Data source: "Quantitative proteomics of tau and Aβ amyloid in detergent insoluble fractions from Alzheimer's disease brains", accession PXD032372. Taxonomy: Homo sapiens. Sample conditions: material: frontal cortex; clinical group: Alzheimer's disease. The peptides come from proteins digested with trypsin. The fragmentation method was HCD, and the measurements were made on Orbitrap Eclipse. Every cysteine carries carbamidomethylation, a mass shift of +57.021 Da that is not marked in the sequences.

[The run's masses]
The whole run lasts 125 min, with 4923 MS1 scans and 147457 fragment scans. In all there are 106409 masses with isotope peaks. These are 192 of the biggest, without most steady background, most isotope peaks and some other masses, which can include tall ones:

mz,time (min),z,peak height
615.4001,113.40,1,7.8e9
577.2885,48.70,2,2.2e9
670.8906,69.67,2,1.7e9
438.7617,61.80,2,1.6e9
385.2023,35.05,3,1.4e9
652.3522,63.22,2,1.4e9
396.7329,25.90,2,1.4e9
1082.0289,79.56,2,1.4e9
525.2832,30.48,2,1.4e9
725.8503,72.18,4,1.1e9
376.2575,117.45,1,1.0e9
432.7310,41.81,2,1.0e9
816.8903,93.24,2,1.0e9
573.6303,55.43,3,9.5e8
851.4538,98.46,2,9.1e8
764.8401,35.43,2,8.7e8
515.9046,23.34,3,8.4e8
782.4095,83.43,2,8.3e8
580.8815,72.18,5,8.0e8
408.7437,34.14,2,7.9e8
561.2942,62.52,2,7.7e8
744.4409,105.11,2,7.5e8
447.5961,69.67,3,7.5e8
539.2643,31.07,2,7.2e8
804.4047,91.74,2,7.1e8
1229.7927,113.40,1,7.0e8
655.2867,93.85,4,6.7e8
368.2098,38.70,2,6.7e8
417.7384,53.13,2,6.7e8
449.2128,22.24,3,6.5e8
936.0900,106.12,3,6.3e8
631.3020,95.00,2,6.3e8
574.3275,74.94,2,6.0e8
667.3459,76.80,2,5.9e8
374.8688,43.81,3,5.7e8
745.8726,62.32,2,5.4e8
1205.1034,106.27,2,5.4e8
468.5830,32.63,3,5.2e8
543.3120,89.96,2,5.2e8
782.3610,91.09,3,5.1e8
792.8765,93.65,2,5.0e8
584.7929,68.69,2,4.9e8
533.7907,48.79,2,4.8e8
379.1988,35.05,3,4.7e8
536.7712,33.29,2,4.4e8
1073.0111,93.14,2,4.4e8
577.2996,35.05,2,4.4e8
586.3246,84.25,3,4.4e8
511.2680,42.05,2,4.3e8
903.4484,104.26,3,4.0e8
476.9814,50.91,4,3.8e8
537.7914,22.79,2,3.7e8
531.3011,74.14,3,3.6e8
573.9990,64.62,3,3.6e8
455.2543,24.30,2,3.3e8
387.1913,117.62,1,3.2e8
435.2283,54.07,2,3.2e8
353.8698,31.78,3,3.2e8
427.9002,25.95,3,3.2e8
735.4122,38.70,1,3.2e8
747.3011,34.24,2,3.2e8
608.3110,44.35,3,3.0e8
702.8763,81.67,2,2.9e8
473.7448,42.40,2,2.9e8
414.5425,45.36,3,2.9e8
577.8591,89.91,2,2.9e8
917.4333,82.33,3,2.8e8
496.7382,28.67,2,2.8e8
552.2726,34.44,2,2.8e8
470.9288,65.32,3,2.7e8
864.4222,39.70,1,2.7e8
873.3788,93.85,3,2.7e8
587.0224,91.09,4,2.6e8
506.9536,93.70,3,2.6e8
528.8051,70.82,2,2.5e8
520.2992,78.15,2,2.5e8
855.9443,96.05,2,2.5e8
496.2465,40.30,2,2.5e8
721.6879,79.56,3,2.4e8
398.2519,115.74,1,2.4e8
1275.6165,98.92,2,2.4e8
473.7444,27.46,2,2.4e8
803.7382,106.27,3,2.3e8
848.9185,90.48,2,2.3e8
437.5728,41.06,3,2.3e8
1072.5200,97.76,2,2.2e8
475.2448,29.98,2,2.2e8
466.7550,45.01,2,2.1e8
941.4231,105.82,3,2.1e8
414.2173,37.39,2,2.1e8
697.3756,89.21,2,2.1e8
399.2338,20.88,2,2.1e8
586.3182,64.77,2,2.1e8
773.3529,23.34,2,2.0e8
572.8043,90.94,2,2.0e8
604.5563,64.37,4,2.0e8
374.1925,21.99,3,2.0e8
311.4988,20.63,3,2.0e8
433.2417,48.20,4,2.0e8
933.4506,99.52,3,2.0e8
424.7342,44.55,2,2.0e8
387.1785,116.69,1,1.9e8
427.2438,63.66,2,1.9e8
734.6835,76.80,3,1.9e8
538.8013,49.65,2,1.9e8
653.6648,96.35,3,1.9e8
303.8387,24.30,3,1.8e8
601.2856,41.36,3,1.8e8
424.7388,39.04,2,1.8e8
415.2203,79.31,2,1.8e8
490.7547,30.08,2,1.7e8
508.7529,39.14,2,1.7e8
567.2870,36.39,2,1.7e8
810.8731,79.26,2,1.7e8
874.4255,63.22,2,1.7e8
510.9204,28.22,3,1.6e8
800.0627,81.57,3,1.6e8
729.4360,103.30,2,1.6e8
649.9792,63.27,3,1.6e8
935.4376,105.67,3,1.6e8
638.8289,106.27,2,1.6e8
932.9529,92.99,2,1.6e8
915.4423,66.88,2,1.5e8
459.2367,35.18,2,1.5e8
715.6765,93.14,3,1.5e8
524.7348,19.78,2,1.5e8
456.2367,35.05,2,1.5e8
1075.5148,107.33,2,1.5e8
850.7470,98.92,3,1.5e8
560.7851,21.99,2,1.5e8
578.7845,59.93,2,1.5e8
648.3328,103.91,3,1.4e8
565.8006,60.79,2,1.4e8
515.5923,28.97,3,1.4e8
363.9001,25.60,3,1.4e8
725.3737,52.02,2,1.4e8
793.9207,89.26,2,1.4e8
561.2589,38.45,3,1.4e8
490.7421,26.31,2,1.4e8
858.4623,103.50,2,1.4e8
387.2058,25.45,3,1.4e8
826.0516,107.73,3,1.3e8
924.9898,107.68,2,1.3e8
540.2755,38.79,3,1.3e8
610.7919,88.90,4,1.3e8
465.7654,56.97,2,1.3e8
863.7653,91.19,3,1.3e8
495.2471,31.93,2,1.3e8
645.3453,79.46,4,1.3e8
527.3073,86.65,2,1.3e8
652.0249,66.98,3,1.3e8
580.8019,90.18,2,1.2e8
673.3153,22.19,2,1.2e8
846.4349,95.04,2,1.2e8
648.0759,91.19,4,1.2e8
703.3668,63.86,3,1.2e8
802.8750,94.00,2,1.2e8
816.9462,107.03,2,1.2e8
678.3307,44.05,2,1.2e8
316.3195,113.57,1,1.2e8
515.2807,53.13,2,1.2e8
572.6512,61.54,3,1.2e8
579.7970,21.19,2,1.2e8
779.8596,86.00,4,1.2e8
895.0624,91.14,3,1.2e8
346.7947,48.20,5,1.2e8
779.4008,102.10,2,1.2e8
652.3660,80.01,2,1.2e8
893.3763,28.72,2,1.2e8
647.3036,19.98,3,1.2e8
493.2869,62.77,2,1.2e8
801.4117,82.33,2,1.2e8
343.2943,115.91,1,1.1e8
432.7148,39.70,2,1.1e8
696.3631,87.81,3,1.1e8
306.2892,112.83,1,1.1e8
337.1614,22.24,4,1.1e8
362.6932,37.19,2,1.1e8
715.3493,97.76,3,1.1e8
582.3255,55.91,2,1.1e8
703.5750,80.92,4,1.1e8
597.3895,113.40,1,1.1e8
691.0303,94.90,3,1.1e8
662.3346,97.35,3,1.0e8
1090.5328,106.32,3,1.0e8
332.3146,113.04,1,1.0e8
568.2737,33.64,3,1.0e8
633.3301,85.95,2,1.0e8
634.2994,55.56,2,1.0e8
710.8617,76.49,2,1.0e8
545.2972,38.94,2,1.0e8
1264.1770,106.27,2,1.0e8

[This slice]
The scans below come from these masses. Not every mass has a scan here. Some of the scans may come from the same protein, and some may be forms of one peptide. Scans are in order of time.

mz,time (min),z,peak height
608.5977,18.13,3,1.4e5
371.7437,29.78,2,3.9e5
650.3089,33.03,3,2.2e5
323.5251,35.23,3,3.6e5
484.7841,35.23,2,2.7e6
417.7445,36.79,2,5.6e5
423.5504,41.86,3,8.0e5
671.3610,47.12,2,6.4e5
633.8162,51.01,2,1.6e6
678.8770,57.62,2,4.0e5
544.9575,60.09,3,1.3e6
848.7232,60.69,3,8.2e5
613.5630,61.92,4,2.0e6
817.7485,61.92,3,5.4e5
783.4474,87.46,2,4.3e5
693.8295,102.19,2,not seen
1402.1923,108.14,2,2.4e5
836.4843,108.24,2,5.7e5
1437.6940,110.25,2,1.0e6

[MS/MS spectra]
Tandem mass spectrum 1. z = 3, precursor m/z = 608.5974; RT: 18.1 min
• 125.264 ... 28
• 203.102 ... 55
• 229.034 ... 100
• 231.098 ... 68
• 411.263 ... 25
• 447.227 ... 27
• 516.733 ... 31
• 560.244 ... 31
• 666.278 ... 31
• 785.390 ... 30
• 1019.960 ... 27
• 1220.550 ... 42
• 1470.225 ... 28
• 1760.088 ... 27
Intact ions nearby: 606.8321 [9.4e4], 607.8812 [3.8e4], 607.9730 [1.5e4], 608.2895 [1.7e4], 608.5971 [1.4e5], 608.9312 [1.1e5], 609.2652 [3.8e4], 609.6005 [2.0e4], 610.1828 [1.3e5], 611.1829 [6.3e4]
Shortlist:
  TEASSQTSSCSGHVETR [90%]
Fragment annotation:
a2: 203.102
b2: 231.098
y9++: 516.733
y10++: 560.244
y12-NH3++: 666.278
y7: 785.390
y11: 1220.550

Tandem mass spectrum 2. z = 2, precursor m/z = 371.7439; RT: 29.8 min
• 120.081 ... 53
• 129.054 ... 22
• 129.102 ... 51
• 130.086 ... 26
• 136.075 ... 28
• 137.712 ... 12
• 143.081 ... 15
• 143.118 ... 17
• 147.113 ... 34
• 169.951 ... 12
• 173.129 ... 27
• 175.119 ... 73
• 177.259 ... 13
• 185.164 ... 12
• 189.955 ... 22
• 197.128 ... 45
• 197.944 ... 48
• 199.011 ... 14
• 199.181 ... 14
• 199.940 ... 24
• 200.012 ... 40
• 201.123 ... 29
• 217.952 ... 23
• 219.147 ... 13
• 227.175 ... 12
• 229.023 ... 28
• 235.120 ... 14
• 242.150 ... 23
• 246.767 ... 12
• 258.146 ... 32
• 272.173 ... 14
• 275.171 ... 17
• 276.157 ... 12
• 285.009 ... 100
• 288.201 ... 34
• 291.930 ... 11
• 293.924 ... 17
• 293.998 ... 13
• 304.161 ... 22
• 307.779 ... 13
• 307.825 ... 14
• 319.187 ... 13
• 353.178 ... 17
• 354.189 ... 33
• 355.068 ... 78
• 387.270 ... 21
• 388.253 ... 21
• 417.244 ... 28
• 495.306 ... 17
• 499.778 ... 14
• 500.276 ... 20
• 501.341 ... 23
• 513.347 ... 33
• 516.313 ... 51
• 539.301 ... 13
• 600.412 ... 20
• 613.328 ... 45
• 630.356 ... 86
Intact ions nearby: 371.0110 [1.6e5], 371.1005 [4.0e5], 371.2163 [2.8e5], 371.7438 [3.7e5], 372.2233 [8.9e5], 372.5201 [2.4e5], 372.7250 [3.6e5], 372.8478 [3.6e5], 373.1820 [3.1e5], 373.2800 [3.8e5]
Shortlist:
  AAVLIQK [70%]
Fragment annotation:
y1-H2O: 129.102
y1-NH3: 130.086
b2: 143.081
y1: 147.113
b3: 242.150
y2-NH3: 258.146
y2: 275.171
y3: 388.253
y4: 501.341
y5: 600.412

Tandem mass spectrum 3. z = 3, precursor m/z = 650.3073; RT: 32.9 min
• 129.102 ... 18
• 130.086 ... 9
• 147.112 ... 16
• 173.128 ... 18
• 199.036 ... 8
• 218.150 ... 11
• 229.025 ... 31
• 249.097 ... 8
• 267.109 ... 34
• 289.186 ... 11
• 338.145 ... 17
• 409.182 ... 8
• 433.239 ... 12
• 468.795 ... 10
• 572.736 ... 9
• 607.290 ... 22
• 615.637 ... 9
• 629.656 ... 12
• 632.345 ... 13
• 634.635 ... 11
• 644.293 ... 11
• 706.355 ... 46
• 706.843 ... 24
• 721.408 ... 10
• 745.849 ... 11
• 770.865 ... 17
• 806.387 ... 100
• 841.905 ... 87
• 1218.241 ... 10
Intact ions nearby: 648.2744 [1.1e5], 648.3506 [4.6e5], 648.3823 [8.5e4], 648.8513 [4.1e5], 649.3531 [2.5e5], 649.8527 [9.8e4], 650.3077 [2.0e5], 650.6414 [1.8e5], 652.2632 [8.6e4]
Shortlist:
  [Acetyl]-SHAAEPARDGVEASAEGPR [60%]
Fragment annotation:
b2-H2O: 249.097
b2: 267.109
b3: 338.145
b4: 409.182
y18+++: 607.290
y14++: 706.355
y15++: 770.865
y16++: 806.387
y17++: 841.905

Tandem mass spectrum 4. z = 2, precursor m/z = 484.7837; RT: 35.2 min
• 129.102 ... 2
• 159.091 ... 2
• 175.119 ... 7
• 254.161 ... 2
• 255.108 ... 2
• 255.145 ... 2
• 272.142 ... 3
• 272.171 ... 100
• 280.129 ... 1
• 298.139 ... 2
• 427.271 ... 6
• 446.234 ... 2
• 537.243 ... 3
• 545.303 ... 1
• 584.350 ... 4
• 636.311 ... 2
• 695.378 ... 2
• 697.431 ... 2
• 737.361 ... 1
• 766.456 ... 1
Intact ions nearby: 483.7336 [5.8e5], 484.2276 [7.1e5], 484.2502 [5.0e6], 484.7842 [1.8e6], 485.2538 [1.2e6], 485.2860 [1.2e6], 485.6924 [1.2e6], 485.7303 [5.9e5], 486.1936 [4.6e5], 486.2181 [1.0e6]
Shortlist:
  DRLPVNVR [99%]
Fragment annotation:
y1: 175.119
b2-NH3: 255.108
y7++: 427.271
y5: 584.350
b6: 695.378
y6: 697.431

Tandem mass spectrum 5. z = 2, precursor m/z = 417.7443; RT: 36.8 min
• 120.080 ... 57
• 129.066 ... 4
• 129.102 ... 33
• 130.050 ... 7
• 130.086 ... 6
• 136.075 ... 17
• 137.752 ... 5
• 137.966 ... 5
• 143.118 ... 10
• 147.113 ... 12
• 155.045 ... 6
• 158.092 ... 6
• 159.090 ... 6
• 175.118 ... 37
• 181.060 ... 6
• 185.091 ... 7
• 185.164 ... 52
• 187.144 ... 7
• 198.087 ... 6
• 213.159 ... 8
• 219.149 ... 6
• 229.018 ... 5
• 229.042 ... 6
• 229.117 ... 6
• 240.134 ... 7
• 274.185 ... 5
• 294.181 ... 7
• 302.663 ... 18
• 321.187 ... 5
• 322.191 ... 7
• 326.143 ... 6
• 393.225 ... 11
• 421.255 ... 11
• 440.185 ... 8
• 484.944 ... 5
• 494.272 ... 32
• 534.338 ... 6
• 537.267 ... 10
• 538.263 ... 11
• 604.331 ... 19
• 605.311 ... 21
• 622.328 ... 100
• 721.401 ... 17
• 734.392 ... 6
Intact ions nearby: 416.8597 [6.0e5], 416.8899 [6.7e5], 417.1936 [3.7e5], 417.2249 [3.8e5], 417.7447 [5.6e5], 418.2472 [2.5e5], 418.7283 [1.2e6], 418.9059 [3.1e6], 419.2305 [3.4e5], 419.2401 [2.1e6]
Shortlist:
  LVQTAFR [95%]
Fragment annotation:
imm. F: 120.080
y1-NH3: 158.092
y1: 175.118
a2: 185.164
b2: 213.159
y5-H2O++: 302.663
y2: 322.191
y3: 393.225
y4: 494.272
y5-H2O: 604.331
y5-NH3: 605.311
y5: 622.328
y6: 721.401

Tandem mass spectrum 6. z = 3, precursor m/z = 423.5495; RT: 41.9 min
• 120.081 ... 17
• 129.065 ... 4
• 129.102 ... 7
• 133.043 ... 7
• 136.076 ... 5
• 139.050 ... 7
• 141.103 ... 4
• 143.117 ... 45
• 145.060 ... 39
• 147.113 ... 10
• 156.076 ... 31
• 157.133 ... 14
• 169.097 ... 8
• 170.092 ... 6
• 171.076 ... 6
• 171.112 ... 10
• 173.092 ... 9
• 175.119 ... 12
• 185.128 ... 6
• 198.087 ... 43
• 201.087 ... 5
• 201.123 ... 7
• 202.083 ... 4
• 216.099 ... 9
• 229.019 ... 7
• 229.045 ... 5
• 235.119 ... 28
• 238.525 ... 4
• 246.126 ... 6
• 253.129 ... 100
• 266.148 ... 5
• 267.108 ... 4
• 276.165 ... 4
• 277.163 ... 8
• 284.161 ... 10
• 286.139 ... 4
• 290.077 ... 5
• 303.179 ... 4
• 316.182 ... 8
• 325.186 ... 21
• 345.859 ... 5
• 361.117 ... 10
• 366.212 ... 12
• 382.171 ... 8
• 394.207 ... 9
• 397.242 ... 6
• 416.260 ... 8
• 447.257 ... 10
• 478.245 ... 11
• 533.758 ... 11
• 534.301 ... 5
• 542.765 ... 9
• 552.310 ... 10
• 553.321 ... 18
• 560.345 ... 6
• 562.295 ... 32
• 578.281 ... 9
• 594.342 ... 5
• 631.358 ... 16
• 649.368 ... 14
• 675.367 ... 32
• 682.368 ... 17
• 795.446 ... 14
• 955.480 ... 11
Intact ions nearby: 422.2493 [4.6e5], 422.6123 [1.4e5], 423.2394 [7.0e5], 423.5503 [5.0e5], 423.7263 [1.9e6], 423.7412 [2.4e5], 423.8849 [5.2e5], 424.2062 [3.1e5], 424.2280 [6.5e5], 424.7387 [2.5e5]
Shortlist:
  LAECLEHLQR [99%]
Fragment annotation:
imm. C(cam): 133.043
a2: 157.133
y1: 175.119
b2: 185.128
y4++: 277.163
y2: 303.179
y3: 416.260
y7++: 478.245
y8-H2O++: 533.758
y8++: 542.765
y4: 553.321
y9++: 578.281
y5: 682.368
y6: 795.446
y7: 955.480
Apparently also in the isolation window: GLDISNVK [z=2] - y1 147.113, b2 171.112, b3 286.139, y4 447.257, y5 560.345, y6 675.367

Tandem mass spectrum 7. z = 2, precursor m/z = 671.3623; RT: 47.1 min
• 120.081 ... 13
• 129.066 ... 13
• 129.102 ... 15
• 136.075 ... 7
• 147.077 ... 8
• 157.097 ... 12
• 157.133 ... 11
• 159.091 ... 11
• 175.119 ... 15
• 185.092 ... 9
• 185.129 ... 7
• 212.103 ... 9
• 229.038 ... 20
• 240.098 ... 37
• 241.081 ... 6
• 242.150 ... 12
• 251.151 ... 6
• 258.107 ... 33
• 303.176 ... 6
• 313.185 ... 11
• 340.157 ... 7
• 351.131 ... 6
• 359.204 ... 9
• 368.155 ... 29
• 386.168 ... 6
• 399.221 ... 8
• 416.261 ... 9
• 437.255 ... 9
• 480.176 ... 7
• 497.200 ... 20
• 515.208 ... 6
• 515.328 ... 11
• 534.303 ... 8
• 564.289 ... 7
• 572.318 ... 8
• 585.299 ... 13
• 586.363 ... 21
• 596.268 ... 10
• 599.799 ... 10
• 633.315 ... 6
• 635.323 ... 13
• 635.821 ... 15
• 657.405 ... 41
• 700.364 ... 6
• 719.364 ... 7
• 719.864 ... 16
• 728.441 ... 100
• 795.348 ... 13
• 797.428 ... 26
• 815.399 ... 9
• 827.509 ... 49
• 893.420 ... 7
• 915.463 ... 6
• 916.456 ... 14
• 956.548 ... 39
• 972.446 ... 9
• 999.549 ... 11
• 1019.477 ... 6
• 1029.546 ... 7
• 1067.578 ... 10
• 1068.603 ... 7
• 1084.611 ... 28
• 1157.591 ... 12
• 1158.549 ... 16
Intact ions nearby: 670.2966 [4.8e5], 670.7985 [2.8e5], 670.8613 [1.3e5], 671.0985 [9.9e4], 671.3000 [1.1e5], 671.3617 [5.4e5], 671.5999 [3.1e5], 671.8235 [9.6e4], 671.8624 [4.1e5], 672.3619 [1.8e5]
Shortlist:
  EQQEVAAAVIQR [90%]
Fragment annotation:
y1: 175.119
b2-H2O: 240.098
b2-NH3: 241.081
int. IQ: 242.150
b2: 258.107
y2: 303.176
int. VAAA: 313.185
b3-H2O: 368.155
b3: 386.168
y3: 416.261
b4-H2O: 497.200
b4: 515.208
y4: 515.328
y10-NH3++: 534.303
y5: 586.363
b5-H2O: 596.268
y6: 657.405
y7: 728.441
y8: 827.509
y9: 956.548
y10-NH3: 1067.578
y10: 1084.611

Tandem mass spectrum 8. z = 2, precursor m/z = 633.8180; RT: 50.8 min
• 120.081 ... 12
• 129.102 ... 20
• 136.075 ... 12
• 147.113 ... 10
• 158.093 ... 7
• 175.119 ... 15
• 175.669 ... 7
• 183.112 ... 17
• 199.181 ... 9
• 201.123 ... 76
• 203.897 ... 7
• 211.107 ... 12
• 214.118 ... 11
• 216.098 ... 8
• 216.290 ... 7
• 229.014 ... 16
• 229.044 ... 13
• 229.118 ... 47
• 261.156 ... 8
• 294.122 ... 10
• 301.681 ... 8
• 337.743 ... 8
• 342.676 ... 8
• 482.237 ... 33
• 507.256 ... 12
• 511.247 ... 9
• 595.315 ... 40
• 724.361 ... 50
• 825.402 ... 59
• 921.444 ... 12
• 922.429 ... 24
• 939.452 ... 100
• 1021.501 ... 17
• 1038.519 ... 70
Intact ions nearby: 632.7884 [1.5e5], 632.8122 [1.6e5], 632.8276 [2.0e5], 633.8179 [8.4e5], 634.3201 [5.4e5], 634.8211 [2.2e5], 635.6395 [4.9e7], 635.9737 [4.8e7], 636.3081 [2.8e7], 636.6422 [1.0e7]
Shortlist:
  EVVNTELGSYR [99%]
Fragment annotation:
imm. Y: 136.075
y1-NH3: 158.093
y1: 175.119
a2: 201.123
b2-H2O: 211.107
int. VN: 214.118
int. NT: 216.098
b2: 229.118
y4: 482.237
y9-NH3++: 511.247
y5: 595.315
y6: 724.361
y7: 825.402
y8-H2O: 921.444
y8-NH3: 922.429
y8: 939.452
y9-NH3: 1021.501
y9: 1038.519

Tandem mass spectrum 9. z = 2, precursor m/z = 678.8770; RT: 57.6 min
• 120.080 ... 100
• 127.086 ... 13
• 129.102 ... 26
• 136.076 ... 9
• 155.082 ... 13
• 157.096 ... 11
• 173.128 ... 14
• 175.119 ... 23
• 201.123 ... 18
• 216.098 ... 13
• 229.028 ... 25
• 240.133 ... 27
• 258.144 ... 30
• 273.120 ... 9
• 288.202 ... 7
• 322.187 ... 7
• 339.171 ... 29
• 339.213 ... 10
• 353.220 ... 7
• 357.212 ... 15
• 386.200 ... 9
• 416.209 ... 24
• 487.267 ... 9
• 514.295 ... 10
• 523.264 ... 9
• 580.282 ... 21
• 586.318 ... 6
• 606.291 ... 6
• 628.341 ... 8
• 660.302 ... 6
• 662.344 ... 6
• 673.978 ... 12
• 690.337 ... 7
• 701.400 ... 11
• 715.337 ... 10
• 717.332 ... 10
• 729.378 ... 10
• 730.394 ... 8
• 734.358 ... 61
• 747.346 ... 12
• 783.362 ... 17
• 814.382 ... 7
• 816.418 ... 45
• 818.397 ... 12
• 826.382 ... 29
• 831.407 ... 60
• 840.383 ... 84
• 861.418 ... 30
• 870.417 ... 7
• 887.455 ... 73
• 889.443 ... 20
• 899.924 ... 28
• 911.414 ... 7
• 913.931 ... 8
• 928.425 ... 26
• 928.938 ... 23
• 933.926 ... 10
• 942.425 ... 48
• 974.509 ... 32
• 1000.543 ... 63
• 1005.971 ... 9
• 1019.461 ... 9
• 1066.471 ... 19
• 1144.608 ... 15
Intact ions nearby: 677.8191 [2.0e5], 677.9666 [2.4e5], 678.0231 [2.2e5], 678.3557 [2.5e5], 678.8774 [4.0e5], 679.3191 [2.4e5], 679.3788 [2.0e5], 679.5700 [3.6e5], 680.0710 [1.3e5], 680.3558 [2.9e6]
Shortlist:
  GVTVIASTNPELR [99%]
Fragment annotation:
a2: 129.102
b2: 157.096
y1: 175.119
b3-H2O: 240.133
b3: 258.144
y2: 288.202
b4: 357.212
y4: 514.295
y5: 628.341
y6: 729.378
y7: 816.418
y8: 887.455
y9: 1000.543

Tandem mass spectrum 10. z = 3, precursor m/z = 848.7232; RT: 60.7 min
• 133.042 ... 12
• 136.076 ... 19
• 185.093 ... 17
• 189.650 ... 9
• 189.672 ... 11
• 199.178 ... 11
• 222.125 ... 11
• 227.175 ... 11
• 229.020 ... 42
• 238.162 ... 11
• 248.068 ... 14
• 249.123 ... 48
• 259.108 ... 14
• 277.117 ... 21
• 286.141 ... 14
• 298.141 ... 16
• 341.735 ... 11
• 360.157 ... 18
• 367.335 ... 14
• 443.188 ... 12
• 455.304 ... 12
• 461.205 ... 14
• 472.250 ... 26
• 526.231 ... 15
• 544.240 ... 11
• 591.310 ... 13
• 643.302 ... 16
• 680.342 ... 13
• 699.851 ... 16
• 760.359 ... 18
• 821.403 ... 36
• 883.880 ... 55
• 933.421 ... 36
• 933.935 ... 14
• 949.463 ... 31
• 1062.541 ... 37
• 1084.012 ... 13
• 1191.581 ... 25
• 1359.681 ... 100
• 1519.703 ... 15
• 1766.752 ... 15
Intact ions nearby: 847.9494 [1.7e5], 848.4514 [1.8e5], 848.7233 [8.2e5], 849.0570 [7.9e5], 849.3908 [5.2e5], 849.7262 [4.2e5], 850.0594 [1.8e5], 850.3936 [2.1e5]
Shortlist:
  EFTTTVVSCCPAELQTEGSN[Deamidated]GKK [90%]
Fragment annotation:
imm. C(cam): 133.042
int. SC: 248.068
a2: 249.123
b2-H2O: 259.108
b2: 277.117
int. PAE: 298.141
b3-H2O: 360.157
b4-H2O: 461.205
y6: 591.310
y13++: 680.342
y14++: 760.359
y8: 821.403
y16++: 883.880
y17++: 933.421
y9: 949.463
y10: 1062.541
y20++: 1084.012
y11: 1191.581
y13: 1359.681
y14: 1519.703
y16: 1766.752

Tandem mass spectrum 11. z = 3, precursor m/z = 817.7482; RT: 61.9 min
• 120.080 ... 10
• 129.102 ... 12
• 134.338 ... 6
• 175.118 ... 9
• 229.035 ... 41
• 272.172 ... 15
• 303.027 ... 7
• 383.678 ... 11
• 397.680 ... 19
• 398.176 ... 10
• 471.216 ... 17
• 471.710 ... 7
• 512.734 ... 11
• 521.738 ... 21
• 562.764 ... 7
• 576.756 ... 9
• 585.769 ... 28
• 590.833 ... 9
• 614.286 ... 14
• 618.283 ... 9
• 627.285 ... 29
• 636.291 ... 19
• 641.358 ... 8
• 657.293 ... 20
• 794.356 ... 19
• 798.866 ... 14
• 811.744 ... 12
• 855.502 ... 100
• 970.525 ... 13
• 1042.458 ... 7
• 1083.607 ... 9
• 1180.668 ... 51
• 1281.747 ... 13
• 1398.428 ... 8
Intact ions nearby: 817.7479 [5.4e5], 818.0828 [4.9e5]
Shortlist:
  RGEQADHFTQTPLDPGSQVLVR [90%]
Fragment annotation:
imm. F: 120.080
y1: 175.118
b7++: 397.680
b8++: 471.216
b9-H2O++: 512.734
b9++: 521.738
b10-H2O++: 576.756
b10++: 585.769
y11++: 590.833
b11-H2O++: 627.285
b11++: 636.291
y12++: 641.358
b6: 657.293
b7: 794.356
b14++: 798.866
precursor-H2O+++: 811.744
y8: 855.502
y9: 970.525
b9: 1042.458
y10: 1083.607
y11: 1180.668

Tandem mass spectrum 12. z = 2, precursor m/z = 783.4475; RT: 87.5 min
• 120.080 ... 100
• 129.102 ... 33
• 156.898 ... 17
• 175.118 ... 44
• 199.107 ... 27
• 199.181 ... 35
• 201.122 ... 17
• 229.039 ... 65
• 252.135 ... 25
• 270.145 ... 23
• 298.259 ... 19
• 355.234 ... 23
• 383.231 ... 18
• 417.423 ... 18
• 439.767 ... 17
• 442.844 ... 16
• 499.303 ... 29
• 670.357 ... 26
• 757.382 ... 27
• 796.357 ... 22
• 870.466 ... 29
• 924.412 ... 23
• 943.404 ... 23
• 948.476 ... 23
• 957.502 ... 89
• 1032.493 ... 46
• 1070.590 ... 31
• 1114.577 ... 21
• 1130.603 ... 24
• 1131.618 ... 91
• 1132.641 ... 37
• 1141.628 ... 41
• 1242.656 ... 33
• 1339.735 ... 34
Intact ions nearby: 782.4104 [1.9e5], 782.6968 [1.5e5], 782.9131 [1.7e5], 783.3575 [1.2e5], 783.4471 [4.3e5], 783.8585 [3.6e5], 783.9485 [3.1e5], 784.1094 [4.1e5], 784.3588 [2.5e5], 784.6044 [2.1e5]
Shortlist:
  LLPTALSLEEPNIR [99%]
Fragment annotation:
y1: 175.118
a2: 199.181
int. PTA-H2O: 252.135
int. PTA: 270.145
int. LPTA: 383.231
y4: 499.303
y12++: 670.357
y6: 757.382
y7: 870.466
y8: 957.502
y9: 1070.590
y10: 1141.628
y11: 1242.656
y12: 1339.735

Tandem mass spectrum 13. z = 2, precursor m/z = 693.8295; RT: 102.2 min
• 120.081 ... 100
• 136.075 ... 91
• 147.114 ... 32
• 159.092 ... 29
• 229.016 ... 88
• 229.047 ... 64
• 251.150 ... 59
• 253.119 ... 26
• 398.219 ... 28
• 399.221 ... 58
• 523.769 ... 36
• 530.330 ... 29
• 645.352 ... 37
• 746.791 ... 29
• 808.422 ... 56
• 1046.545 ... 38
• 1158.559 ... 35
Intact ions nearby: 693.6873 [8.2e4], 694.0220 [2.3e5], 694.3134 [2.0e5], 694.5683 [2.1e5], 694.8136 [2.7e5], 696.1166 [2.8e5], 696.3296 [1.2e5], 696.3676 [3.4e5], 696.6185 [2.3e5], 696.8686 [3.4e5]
Shortlist: unassigned

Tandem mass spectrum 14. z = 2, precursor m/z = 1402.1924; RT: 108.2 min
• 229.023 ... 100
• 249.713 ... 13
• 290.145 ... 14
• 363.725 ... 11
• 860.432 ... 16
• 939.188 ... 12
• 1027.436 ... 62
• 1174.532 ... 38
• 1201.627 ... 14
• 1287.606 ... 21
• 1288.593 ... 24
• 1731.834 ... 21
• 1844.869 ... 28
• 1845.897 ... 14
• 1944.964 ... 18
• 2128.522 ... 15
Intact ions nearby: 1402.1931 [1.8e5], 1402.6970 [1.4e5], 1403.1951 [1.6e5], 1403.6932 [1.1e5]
Shortlist:
  EVLSGFQVVLEDTVLFPEGGGQPDDR [60%]
Fragment annotation:
y2: 290.145
y10: 1027.436
y11: 1174.532
b11: 1201.627
y12: 1287.606
y17: 1844.869

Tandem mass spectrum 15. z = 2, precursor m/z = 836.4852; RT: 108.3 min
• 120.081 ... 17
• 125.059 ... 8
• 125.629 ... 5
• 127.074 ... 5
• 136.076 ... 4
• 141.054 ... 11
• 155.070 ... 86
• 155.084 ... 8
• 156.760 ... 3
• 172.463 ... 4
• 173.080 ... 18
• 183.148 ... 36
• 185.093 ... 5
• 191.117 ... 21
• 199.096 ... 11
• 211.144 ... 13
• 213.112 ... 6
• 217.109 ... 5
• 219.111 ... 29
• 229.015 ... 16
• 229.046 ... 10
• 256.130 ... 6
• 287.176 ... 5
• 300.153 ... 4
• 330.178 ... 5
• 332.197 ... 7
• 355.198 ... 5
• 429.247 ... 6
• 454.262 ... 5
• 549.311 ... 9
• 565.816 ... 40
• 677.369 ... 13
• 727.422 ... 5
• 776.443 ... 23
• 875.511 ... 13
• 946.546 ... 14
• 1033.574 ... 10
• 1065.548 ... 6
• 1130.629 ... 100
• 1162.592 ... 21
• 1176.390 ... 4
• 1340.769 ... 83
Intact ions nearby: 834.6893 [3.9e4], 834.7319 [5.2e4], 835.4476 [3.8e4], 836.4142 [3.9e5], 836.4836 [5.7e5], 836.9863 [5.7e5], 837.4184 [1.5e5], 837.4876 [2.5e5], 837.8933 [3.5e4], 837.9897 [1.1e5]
Shortlist:
  AFIPLPSAVVQAVFGR [99%]
Fragment annotation:
imm. F: 120.081
int. IP-CO: 183.148
int. PS: 185.093
a2: 191.117
int. IP: 211.144
b2: 219.111
int. PSA: 256.130
b3: 332.197
int. PSAV: 355.198
b4: 429.247
int. PSAVV: 454.262
y5: 549.311
y11++: 565.816
y6: 677.369
y14++: 727.422
y7: 776.443
y8: 875.511
y9: 946.546
y10: 1033.574
y11: 1130.629
y13: 1340.769

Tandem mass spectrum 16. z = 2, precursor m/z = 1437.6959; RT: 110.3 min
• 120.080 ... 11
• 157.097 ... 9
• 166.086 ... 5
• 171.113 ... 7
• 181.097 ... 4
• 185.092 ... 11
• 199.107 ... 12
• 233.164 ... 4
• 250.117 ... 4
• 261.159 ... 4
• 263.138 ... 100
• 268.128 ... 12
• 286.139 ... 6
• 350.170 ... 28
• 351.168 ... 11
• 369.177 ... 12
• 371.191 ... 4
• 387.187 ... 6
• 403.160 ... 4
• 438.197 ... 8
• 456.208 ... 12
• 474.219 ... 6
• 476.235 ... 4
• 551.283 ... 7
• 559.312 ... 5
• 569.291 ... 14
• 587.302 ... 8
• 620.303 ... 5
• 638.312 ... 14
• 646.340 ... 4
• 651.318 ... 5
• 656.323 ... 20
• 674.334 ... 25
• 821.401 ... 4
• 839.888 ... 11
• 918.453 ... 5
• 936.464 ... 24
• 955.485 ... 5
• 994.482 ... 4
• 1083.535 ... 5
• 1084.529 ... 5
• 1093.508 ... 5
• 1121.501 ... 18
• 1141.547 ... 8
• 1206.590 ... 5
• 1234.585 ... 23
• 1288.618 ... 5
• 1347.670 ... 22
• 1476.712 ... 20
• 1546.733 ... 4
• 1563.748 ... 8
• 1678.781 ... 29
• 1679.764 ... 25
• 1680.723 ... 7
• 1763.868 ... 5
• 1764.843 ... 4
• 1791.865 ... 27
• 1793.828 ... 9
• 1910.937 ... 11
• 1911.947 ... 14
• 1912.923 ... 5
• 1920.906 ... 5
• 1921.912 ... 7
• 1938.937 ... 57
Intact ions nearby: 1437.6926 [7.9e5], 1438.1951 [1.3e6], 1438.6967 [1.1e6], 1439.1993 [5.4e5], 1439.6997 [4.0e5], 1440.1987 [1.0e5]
Shortlist:
  LFDQFFGEHLLESDLFPTSTSLSPF [99%]
Fragment annotation:
imm. F: 120.080
int. SP-CO: 157.097
y1: 166.086
int. PT-CO: 171.113
int. PT-H2O: 181.097
int. SP: 185.092
int. PT: 199.107
a2: 233.164
b2: 261.159
y2: 263.138
int. PTS-H2O: 268.128
int. PTS: 286.139
y3: 350.170
int. PTST: 387.187
int. PTSTS: 474.219
int. PTSTSL: 587.302
b5: 651.318
y8-H2O: 821.401
b14++: 839.888
y9-H2O: 918.453
y9: 936.464
y10: 1083.535
y10 isotope: 1084.529
a9: 1093.508
b9: 1121.501
a10: 1206.590
b10: 1234.585
b11: 1347.670
b12: 1476.712
b13: 1563.748
b14: 1678.781
a15: 1763.868
b15: 1791.865
a16: 1910.937
a16 isotope: 1911.947
b16-H2O: 1920.906
b16-NH3: 1921.912
b16: 1938.937

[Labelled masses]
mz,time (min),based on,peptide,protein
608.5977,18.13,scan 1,TEASSQTSSCSGHVETR,CAMTA1
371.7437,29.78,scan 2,AAVLIQK (uncertain),"CAMTA1, if the peptide is right"
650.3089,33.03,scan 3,[Acetyl]-SHAAEPARDGVEASAEGPR (uncertain),"TFE3, if the peptide is right"
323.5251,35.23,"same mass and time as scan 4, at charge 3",DRLPVNVR,AARSD1
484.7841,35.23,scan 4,DRLPVNVR,AARSD1
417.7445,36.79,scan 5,LVQTAFR,CAMTA1
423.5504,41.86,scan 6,LAECLEHLQR,CAMTA1
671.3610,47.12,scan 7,EQQEVAAAVIQR,CAMTA1 (or a close relative)
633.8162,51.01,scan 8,EVVNTELGSYR,CAMTA1
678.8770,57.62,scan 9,GVTVIASTNPELR,CAMTA1
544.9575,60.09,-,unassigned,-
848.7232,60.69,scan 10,EFTTTVVSCCPAELQTEGSN[Deamidated]GKK,AARSD1
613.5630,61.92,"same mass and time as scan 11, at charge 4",RGEQADHFTQTPLDPGSQVLVR,AARSD1
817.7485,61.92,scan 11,RGEQADHFTQTPLDPGSQVLVR,AARSD1
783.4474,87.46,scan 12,LLPTALSLEEPNIR,CAMTA1
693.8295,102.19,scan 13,unassigned,-
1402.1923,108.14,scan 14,EVLSGFQVVLEDTVLFPEGGGQPDDR (uncertain),"AARSD1, if the peptide is right"
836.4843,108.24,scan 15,AFIPLPSAVVQAVFGR,SDR39U1
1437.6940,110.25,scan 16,LFDQFFGEHLLESDLFPTSTSLSPF,CRYAB

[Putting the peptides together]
- Scans 1, 5, 6, 7, 8, 9 and 12: 7 peptides of Calmodulin-binding transcription activator 1 (CAMTA1, Q9Y6Y1). These scans cover residues 649-665, 1159-1168, 1210-1222, 1260-1273, 1368-1378, 1530-1536 and 1545-1556 of its 1673 residues. 1 of the peptides could also come from a close relative. Scan 2 may belong here too.
- Scans 4, 10 and 11: 3 peptides of Alanyl-tRNA editing protein Aarsd1 (AARSD1, Q9BTE6). These scans cover residues 13-35, 75-96 and 164-171 of its 412 residues. Scan 14 may belong here too.